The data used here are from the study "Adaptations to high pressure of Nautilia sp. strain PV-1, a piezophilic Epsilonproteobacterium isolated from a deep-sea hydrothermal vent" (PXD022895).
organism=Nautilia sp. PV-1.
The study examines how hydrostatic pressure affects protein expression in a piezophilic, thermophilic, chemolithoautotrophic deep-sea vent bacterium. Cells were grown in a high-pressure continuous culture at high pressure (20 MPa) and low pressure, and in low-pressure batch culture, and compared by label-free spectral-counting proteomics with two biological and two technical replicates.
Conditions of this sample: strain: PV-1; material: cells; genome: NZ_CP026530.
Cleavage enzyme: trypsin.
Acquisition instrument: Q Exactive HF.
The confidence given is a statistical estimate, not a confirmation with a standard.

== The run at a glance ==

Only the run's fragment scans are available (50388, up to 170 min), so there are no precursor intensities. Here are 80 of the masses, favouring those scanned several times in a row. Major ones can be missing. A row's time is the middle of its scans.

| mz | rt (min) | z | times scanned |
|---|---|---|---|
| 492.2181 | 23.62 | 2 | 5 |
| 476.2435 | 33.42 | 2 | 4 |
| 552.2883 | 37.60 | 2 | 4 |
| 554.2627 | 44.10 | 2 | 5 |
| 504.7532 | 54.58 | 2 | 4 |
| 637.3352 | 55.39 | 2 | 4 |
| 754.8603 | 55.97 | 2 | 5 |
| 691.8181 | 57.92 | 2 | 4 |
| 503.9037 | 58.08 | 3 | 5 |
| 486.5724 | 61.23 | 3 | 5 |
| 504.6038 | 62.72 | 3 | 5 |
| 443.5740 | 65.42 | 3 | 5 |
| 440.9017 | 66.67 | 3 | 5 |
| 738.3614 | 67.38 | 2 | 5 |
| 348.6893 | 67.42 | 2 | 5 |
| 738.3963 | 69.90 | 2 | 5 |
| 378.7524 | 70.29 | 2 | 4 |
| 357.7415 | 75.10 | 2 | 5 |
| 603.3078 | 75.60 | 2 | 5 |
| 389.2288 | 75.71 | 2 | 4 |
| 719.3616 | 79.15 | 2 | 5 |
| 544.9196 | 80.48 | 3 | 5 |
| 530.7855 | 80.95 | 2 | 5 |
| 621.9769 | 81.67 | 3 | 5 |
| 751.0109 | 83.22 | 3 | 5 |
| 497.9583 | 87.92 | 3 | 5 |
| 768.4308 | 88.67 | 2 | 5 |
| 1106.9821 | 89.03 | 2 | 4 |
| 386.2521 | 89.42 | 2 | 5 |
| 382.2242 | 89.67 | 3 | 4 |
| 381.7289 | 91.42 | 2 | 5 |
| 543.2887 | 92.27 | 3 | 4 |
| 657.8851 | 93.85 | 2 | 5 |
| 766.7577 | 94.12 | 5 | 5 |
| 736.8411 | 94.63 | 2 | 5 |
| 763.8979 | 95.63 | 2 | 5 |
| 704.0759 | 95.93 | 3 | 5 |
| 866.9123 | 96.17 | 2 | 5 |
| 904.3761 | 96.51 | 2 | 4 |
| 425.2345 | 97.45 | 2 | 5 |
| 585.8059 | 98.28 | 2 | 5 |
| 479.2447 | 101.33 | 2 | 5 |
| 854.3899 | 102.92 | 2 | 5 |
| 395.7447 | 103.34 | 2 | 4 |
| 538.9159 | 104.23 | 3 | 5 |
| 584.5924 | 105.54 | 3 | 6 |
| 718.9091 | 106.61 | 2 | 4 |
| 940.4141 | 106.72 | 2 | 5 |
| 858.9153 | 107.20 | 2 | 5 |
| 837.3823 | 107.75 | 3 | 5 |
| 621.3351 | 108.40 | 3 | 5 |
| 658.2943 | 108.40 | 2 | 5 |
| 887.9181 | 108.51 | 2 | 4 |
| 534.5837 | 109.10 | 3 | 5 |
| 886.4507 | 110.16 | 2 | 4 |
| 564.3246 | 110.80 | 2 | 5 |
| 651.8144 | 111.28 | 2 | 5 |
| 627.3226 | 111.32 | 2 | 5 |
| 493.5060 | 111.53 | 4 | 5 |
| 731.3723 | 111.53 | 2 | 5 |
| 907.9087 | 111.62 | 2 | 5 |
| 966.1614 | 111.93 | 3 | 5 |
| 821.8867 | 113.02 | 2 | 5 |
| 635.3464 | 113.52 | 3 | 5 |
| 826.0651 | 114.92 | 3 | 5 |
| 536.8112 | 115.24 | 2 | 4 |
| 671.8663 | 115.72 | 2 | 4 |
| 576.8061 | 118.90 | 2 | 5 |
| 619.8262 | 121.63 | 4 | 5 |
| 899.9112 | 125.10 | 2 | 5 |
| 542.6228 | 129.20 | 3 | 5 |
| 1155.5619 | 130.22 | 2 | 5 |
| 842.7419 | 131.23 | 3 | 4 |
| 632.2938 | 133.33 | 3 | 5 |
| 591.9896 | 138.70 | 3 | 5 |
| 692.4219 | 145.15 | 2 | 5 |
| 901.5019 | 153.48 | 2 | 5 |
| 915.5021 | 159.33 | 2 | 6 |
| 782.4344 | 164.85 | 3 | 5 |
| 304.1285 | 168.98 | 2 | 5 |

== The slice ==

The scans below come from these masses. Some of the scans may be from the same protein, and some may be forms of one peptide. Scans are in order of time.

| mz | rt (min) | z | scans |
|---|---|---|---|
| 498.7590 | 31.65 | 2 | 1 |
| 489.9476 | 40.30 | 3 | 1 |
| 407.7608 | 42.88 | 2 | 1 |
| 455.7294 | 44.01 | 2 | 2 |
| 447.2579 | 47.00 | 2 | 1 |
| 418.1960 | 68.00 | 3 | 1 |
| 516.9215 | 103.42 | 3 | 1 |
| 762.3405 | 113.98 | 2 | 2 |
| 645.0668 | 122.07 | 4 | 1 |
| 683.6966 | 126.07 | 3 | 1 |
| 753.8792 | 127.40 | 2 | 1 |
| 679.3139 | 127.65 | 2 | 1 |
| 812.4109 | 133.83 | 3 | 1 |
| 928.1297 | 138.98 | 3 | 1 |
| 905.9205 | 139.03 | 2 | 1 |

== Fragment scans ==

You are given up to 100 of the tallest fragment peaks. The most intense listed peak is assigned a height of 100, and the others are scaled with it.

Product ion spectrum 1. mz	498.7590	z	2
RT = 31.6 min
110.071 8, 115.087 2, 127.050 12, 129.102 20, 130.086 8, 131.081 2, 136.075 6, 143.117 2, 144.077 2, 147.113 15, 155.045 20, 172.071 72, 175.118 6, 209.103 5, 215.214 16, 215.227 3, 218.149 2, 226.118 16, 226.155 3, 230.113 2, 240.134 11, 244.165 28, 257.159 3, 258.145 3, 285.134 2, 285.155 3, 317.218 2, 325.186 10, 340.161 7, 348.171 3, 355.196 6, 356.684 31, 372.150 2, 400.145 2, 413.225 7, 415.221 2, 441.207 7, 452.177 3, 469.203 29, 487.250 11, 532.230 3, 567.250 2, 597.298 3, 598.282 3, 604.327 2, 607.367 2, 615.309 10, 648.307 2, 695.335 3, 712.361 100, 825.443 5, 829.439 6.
Call: GNLPQNEPK
Confidence in the match: confident, 99%
Source protein: Isoleucine--tRNA ligase (ileS, B9L8Z9, Nautilia profundicola)
Ion assignments: 129.102 = y1-H2O, 130.086 = y1-NH3, 144.077 = a2, 147.113 = y1, 155.045 = b2-NH3, 172.071 = b2, 226.118 = internal-PQ, 226.155 = y2-H2O, 244.165 = y2, 257.159 = a3, 285.155 = b3, 325.186 = internal-NLP, 340.161 = internal-PQN, 348.171 = y6-NH3^2, 355.196 = y3-H2O, 356.684 = y6^2, 372.150 = internal-QNE, 413.225 = y7^2, 469.203 = internal-PQNE, 487.250 = y4, 597.298 = y5-H2O, 598.282 = y5-NH3, 615.309 = y5, 695.335 = y6-NH3, 712.361 = y6, 825.443 = y7

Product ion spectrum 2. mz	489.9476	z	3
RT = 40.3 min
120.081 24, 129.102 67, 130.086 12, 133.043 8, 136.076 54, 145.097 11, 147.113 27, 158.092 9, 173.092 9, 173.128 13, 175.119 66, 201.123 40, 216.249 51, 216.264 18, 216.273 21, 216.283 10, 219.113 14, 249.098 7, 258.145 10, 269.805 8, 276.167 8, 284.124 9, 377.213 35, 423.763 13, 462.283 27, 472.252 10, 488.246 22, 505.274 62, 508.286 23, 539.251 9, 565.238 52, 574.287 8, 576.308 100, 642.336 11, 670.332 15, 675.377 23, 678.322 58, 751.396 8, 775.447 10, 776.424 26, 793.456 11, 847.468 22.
Call: LKEHIATVAQTTR
Confidence in the match: confident, 98%
Source protein: 4-hydroxy-3-methylbut-2-enyl diphosphate reductase (ispH, B9L9K5, Nautilia profundicola)
Ion assignments: 158.092 = y1-NH3, 175.119 = y1, 276.167 = y2, 377.213 = y3, 488.246 = y4-NH3, 505.274 = y4, 508.286 = b4, 576.308 = y5, 675.377 = y6, 775.447 = b7-H2O, 776.424 = y7, 793.456 = b7, 847.468 = y8

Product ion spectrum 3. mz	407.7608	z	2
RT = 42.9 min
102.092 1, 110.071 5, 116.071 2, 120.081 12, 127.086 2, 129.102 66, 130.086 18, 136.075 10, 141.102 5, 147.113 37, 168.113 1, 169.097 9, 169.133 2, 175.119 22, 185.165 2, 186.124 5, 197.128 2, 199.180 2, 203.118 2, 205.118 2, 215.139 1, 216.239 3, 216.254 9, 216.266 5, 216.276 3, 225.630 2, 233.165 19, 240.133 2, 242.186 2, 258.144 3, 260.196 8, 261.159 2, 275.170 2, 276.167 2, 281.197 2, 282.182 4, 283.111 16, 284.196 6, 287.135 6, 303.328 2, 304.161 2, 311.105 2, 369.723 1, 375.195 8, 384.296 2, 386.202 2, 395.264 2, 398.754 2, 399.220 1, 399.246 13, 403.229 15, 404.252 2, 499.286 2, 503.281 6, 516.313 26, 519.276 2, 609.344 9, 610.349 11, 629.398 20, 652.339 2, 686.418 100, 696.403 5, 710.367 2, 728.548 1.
Call: KGLLVER
Confidence in the match: confident, 99%
Source protein: Isoleucine--tRNA ligase (ileS, B9L8Z9, Nautilia profundicola)
Ion assignments: 168.113 = b2-H2O, 169.097 = b2-NH3, 175.119 = y1, 186.124 = b2, 281.197 = b3-H2O, 282.182 = b3-NH3, 284.196 = internal-GLL, 287.135 = y2-NH3, 304.161 = y2, 386.202 = y3-NH3, 395.264 = b4-NH3, 398.754 = parent-H2O^2, 399.246 = parent-NH3^2, 403.229 = y3, 499.286 = y4-NH3, 516.313 = y4, 629.398 = y5, 686.418 = y6

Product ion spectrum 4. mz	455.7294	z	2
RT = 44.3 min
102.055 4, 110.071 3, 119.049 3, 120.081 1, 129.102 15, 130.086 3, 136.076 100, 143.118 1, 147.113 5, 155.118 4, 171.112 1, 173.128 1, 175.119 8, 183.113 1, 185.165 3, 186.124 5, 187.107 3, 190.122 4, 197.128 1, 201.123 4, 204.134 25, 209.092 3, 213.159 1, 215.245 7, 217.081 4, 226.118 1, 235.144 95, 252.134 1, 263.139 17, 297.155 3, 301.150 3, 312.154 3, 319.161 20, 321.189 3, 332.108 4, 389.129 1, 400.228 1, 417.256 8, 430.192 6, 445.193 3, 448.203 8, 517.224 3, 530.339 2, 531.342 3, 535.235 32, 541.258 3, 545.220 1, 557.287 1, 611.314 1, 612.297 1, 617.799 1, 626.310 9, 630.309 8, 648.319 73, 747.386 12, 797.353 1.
Call: YVLSEDGK
Confidence in the match: confident, 99%
Source protein: Isoleucine--tRNA ligase (ileS, B9L8Z9, Nautilia profundicola)
Ion assignments: 102.055 = imm. E, 129.102 = y1-H2O, 130.086 = y1-NH3, 136.076 = imm. Y, 147.113 = y1, 173.128 = internal-LS-CO, 183.113 = internal-LS-H2O, 185.165 = internal-VL-CO, 186.124 = y2-H2O, 187.107 = y2-NH3, 201.123 = internal-LS, 204.134 = y2, 213.159 = internal-VL, 217.081 = internal-SE, 235.144 = a2, 263.139 = b2, 301.150 = y3-H2O, 319.161 = y3, 332.108 = internal-SED, 389.129 = internal-SEDG, 430.192 = y4-H2O, 445.193 = internal-LSED, 448.203 = y4, 517.224 = y5-H2O, 535.235 = y5, 630.309 = y6-H2O, 648.319 = y6, 747.386 = y7

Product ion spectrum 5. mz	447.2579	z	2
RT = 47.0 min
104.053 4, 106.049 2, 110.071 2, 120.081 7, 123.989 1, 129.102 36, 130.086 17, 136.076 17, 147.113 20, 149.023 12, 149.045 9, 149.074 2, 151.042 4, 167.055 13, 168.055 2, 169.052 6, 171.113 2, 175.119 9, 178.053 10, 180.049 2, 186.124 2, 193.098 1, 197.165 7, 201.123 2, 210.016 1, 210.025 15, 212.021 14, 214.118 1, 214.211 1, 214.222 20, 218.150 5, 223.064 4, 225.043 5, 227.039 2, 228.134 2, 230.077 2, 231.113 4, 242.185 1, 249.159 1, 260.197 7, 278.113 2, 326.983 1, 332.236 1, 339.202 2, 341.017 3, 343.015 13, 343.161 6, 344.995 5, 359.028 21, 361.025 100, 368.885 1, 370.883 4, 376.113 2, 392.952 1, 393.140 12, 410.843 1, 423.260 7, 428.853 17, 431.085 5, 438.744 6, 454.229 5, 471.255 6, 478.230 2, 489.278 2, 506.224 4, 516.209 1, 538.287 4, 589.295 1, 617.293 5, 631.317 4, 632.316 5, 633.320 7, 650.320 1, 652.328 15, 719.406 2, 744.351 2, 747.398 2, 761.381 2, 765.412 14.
Call: KINDYLK
Confidence in the match: confident, 99%
Source protein: 4-hydroxy-3-methylbut-2-enyl diphosphate reductase (ispH, B9L9K5, Nautilia profundicola)
Ion assignments: 129.102 = y1-H2O, 130.086 = y1-NH3, 136.076 = imm. Y, 147.113 = y1, 242.185 = b2, 260.197 = y2, 339.202 = b3-NH3, 343.161 = internal-IND, 393.140 = internal-NDY, 423.260 = y3, 438.744 = parent-NH3^2, 454.229 = b4-NH3, 471.255 = b4, 506.224 = internal-INDY, 538.287 = y4, 617.293 = b5-NH3, 652.328 = y5, 719.406 = a6, 747.398 = b6, 765.412 = y6

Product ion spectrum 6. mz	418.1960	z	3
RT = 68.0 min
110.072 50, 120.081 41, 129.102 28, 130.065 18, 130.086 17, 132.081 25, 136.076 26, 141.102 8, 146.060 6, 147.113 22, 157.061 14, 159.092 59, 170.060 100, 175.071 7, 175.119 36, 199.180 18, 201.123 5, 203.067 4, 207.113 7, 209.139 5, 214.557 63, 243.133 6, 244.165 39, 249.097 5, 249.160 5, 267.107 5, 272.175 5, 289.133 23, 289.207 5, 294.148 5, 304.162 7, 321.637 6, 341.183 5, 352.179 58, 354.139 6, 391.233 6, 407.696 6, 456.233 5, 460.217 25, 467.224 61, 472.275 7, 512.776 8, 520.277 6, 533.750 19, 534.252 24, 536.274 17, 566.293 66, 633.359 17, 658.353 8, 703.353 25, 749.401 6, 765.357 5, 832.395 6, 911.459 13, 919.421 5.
Call: WFSEHVYER
Confidence in the match: confident, 99%
Source protein: Isoleucine--tRNA ligase (ileS, B9L8Z9, Nautilia profundicola)
Ion assignments: 110.072 = imm. H, 120.081 = imm. F, 136.076 = imm. Y, 159.092 = imm. W, 175.119 = y1, 249.097 = internal-EH-H2O, 267.107 = internal-EH, 304.162 = y2, 352.179 = y5^2, 354.139 = internal-SEH, 407.696 = y6-H2O^2, 460.217 = y7^2, 467.224 = y3, 533.750 = y8^2, 534.252 = y8^2 iso1, 566.293 = y4, 703.353 = y5, 832.395 = y6, 919.421 = y7

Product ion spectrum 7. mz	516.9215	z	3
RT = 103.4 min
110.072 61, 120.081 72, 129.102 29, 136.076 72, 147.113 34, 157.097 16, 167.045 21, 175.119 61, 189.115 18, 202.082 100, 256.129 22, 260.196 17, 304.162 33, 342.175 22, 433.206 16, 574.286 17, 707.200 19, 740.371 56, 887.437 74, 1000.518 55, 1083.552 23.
Call: not identified

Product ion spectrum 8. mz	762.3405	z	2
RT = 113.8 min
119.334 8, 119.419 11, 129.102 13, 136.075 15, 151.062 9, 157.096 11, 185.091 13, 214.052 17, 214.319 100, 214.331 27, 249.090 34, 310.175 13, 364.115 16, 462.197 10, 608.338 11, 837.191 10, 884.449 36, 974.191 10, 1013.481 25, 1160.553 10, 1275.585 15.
Call: TM[+15.9949]DFEFEANIYK
Confidence in the match: confident, 99%
Source protein: Isoleucine--tRNA ligase (ileS, B9L8Z9, Nautilia profundicola)
Ion assignments: 129.102 = y1-H2O, 136.075 = imm. Y, 185.091 = b2-CH4SO, 249.090 = b2, 310.175 = y2, 364.115 = b3, 462.197 = internal-FEAN, 608.338 = y5, 884.449 = y7, 1013.481 = y8, 1160.553 = y9, 1275.585 = y10

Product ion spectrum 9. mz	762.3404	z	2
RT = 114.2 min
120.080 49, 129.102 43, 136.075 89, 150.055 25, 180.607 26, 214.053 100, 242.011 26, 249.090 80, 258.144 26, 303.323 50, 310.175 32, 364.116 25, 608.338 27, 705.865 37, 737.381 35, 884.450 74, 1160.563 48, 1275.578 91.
The same precursor as scan 8 and at about the same time. Recurring here: scan 8's b2, b3, y2, y5, y7, y9 and y10.
Call: TM[+15.9949]DFEFEANIYK
Confidence in the match: confident, 99%
Source protein: Isoleucine--tRNA ligase (ileS, B9L8Z9, Nautilia profundicola)
Ion assignments: 120.080 = imm. F, 129.102 = y1-H2O, 136.075 = imm. Y, 249.090 = b2, 310.175 = y2, 364.116 = b3, 608.338 = y5, 737.381 = y6, 884.450 = y7, 1160.563 = y9, 1275.578 = y10

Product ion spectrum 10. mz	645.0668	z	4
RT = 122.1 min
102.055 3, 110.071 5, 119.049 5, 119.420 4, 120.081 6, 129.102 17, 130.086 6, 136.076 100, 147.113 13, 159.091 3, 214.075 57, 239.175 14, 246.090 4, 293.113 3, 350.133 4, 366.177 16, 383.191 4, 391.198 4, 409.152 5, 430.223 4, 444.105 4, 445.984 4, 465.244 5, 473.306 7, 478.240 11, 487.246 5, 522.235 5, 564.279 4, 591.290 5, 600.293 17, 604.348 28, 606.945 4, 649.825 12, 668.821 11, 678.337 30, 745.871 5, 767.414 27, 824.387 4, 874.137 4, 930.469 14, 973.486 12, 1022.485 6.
Call: EVHVVSAHNPEVGYEYYMNIVK
Confidence in the match: confident, 99%
Source protein: Aminodeoxyfutalosine synthase (mqnE, B9L5N1, Nautilia profundicola)
Ion assignments: 102.055 = a1, 110.071 = imm. H, 129.102 = y1-H2O, 130.086 = y1-NH3, 136.076 = imm. Y, 147.113 = y1, 246.090 = internal-MN, 293.113 = internal-YE, 350.133 = internal-GYE, 366.177 = b3, 383.191 = internal-PEVG, 409.152 = internal-YMN, 430.223 = b8^2, 465.244 = b4, 473.306 = y4, 478.240 = b9-H2O^2, 487.246 = b9^2, 522.235 = internal-YMNI, 591.290 = b11-H2O^2, 600.293 = b11^2, 604.348 = y5, 649.825 = b12^2, 678.337 = b13^2, 767.414 = y6, 824.387 = b15^2, 930.469 = y7, 973.486 = b9

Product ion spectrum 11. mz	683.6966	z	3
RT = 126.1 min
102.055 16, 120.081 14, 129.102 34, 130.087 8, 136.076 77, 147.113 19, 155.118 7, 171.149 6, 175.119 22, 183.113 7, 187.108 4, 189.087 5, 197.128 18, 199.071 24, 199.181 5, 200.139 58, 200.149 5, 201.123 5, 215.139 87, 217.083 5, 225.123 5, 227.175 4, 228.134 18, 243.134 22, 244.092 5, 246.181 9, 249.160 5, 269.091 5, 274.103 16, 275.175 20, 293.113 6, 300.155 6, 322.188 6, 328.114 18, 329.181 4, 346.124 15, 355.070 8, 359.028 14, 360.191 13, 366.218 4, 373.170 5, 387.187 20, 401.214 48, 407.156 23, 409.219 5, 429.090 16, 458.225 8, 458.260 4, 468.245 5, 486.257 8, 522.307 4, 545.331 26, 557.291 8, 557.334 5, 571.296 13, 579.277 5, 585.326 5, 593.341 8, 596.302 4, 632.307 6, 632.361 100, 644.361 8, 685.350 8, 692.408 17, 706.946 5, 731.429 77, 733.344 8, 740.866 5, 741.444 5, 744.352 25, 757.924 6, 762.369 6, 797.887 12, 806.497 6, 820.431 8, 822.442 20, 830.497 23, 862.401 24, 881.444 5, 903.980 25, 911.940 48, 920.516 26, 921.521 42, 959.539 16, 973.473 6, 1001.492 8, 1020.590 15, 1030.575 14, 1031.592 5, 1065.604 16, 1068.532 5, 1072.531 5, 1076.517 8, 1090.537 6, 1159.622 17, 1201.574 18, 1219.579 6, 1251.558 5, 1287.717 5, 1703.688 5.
Call: ELYENLKEAEVVSGEIVK
Confidence in the match: confident, 99%
Source protein: Isoleucine--tRNA ligase (ileS, B9L8Z9, Nautilia profundicola)
Ion assignments: 102.055 = a1, 129.102 = y1-H2O, 130.087 = y1-NH3, 136.076 = imm. Y, 147.113 = y1, 187.108 = internal-VS, 200.139 = internal-NL-CO, 215.139 = a2, 225.123 = b2-H2O, 228.134 = internal-NL, 243.134 = b2, 244.092 = internal-EN, 246.181 = y2, 274.103 = internal-SGE, 293.113 = internal-YE, 300.155 = internal-AEV, 329.181 = internal-KEA, 366.218 = y7^2, 373.170 = internal-VSGE, 387.187 = internal-SGEI, 407.156 = internal-YEN, 458.225 = internal-KEAE, 545.331 = y5, 632.361 = y6, 644.361 = y12^2, 731.429 = y7, 744.352 = b6-H2O, 757.924 = y14^2, 762.369 = b6, 822.442 = y15^2, 830.497 = y8, 903.980 = y16^2, 959.539 = y9, 1001.492 = b8-H2O, 1030.575 = y10, 1072.531 = b9-H2O, 1090.537 = b9, 1159.622 = y11, 1201.574 = b10-H2O, 1219.579 = b10, 1287.717 = y12

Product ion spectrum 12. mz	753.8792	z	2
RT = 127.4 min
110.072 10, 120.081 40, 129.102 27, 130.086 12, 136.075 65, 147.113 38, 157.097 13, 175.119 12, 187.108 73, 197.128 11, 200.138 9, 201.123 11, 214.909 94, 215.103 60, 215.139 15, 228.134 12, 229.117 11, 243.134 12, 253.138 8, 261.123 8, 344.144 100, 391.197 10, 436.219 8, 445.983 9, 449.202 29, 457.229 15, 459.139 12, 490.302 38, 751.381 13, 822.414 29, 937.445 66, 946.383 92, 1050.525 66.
Call: N[+0.9840]VEIIDATC[+57.0215]PFVK
Confidence in the match: confident, 98%
Source protein: 4-hydroxy-3-methylbut-2-enyl diphosphate reductase (ispH, B9L9K5, Nautilia profundicola)
Ion assignments: 120.081 = imm. F, 129.102 = y1-H2O, 130.086 = y1-NH3, 147.113 = y1, 187.108 = a2, 201.123 = internal-VE-CO, 215.103 = b2, 215.139 = internal-EI-CO, 229.117 = internal-VE, 243.134 = internal-EI, 344.144 = b3, 457.229 = b4, 490.302 = y4, 751.381 = y6, 822.414 = y7, 937.445 = y8, 1050.525 = y9

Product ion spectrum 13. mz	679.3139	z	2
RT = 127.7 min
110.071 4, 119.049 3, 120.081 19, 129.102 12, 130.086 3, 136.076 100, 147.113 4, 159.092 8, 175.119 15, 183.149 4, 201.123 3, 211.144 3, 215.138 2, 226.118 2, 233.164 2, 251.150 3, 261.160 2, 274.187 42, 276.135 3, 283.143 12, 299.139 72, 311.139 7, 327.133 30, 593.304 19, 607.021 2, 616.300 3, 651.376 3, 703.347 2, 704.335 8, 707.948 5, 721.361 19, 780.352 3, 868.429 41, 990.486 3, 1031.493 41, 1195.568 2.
Call: YYYFQGFDVR
Confidence in the match: confident, 99%
Source protein: Isoleucine--tRNA ligase (ileS, B9L8Z9, Nautilia profundicola)
Ion assignments: 120.081 = imm. F, 136.076 = imm. Y, 175.119 = y1, 274.187 = y2, 276.135 = internal-FQ, 283.143 = internal-YF-CO, 299.139 = a2, 311.139 = internal-YF, 327.133 = b2, 593.304 = y5, 703.347 = y6-H2O, 704.335 = y6-NH3, 721.361 = y6, 868.429 = y7, 1031.493 = y8

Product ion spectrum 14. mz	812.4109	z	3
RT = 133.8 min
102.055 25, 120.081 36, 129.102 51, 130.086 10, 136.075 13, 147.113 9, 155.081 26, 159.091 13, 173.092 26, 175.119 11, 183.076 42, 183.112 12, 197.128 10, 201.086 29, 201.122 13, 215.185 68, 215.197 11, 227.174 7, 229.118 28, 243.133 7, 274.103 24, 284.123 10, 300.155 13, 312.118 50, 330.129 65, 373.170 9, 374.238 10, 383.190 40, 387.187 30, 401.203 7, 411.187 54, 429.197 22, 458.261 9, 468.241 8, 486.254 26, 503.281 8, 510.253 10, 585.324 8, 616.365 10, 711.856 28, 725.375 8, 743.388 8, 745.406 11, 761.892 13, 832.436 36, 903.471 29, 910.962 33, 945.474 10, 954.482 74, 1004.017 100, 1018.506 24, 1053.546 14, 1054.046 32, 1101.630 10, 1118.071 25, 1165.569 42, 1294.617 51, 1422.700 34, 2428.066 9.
Call: EAEVVSGEIVKEFDASELENLK
Confidence in the match: confident, 99%
Source protein: Isoleucine--tRNA ligase (ileS, B9L8Z9, Nautilia profundicola)
Ion assignments: 102.055 = a1, 120.081 = imm. F, 129.102 = y1-H2O, 130.086 = y1-NH3, 147.113 = y1, 173.092 = a2, 183.076 = b2-H2O, 201.086 = b2, 201.122 = internal-EV-CO, 229.118 = internal-EV, 243.133 = internal-EI, 274.103 = internal-SGE, 300.155 = internal-AEV, 312.118 = b3-H2O, 330.129 = b3, 373.170 = internal-VSGE, 374.238 = y3, 387.187 = internal-SGEI, 401.203 = a4, 411.187 = b4-H2O, 429.197 = b4, 486.254 = y4-NH3, 503.281 = y4, 510.253 = b5-H2O, 616.365 = y5, 711.856 = y12^2, 745.406 = y6, 832.436 = y7, 903.471 = y8, 910.962 = y16^2, 945.474 = y17-H2O^2, 954.482 = y17^2, 1004.017 = y18^2, 1018.506 = y9, 1053.546 = y19^2, 1054.046 = y19^2 iso1, 1118.071 = y20^2, 1165.569 = y10, 1294.617 = y11, 1422.700 = y12

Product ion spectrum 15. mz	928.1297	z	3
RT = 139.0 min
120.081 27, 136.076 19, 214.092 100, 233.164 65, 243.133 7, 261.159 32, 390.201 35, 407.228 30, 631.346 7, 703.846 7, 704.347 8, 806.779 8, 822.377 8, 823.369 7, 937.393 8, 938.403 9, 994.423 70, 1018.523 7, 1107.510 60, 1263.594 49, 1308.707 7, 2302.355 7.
Call: FIEIQKEEFQNLGVIGDWDNPYK
Confidence in the match: fairly confident, 90%
Source protein: Isoleucine--tRNA ligase (ileS, B9L8Z9, Nautilia profundicola)
Ion assignments: 120.081 = imm. F, 136.076 = imm. Y, 233.164 = a2, 243.133 = internal-IE, 261.159 = b2, 390.201 = b3, 407.228 = y3, 631.346 = b5, 703.846 = b11^2, 704.347 = b11^2 iso1, 822.377 = y6, 937.393 = y7, 938.403 = y7 iso1, 994.423 = y8, 1107.510 = y9, 1263.594 = y11

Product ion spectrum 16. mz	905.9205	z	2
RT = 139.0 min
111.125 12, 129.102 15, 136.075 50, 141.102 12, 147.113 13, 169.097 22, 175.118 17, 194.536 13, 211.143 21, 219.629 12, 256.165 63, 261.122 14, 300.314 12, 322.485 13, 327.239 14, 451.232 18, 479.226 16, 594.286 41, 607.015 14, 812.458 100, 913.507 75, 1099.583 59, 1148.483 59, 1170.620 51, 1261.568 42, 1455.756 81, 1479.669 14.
Call: APYFAIYEFDGNEFK
Confidence in the match: confident, 98%
Source protein: Dinitrogenase iron-molybdenum cofactor (NAMH_0413, B9L878, Nautilia profundicola)
Ion assignments: 129.102 = y1-H2O, 136.075 = imm. Y, 141.102 = a2, 147.113 = y1, 169.097 = b2, 451.232 = a4, 479.226 = b4, 594.286 = y5, 1148.483 = y9, 1261.568 = y10, 1479.669 = y12

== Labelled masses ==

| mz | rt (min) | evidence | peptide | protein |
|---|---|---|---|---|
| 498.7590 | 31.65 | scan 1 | GNLPQNEPK | ileS |
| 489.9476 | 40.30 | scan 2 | LKEHIATVAQTTR | ispH |
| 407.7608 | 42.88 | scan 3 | KGLLVER | ileS |
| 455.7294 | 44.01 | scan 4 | YVLSEDGK | ileS |
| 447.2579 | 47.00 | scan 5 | KINDYLK | ispH |
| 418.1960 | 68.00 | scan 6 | WFSEHVYER | ileS |
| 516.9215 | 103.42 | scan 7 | unknown | - |
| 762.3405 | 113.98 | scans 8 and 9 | TM[+15.9949]DFEFEANIYK | ileS |
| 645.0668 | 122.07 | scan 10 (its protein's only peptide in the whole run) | EVHVVSAHNPEVGYEYYMNIVK | mqnE (rests on one peptide) |
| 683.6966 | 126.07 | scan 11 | ELYENLKEAEVVSGEIVK | ileS |
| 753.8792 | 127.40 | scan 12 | N[+0.9840]VEIIDATC[+57.0215]PFVK | ispH |
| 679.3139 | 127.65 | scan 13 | YYYFQGFDVR | ileS |
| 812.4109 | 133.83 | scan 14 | EAEVVSGEIVKEFDASELENLK | ileS |
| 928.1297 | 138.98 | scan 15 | FIEIQKEEFQNLGVIGDWDNPYK | ileS |
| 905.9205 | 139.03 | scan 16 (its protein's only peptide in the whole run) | APYFAIYEFDGNEFK | Dinitrogenase iron-molybdenum cofactor (B9L878) (rests on one peptide) |

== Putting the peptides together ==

- Scans 1, 3, 4, 6, 8, 9, 11, 13, 14 and 15: 9 peptides of Isoleucine--tRNA ligase (ileS, B9L8Z9, Nautilia profundicola). These scans cover residues 18-26, 31-39, 80-89, 133-167, 175-181, 255-262 and 267-295 of its 911 residues.
- Scans 2, 5 and 12: 3 peptides of 4-hydroxy-3-methylbut-2-enyl diphosphate reductase (ispH, B9L9K5, Nautilia profundicola). These scans cover residues 85-97 and 150-169 of its 276 residues.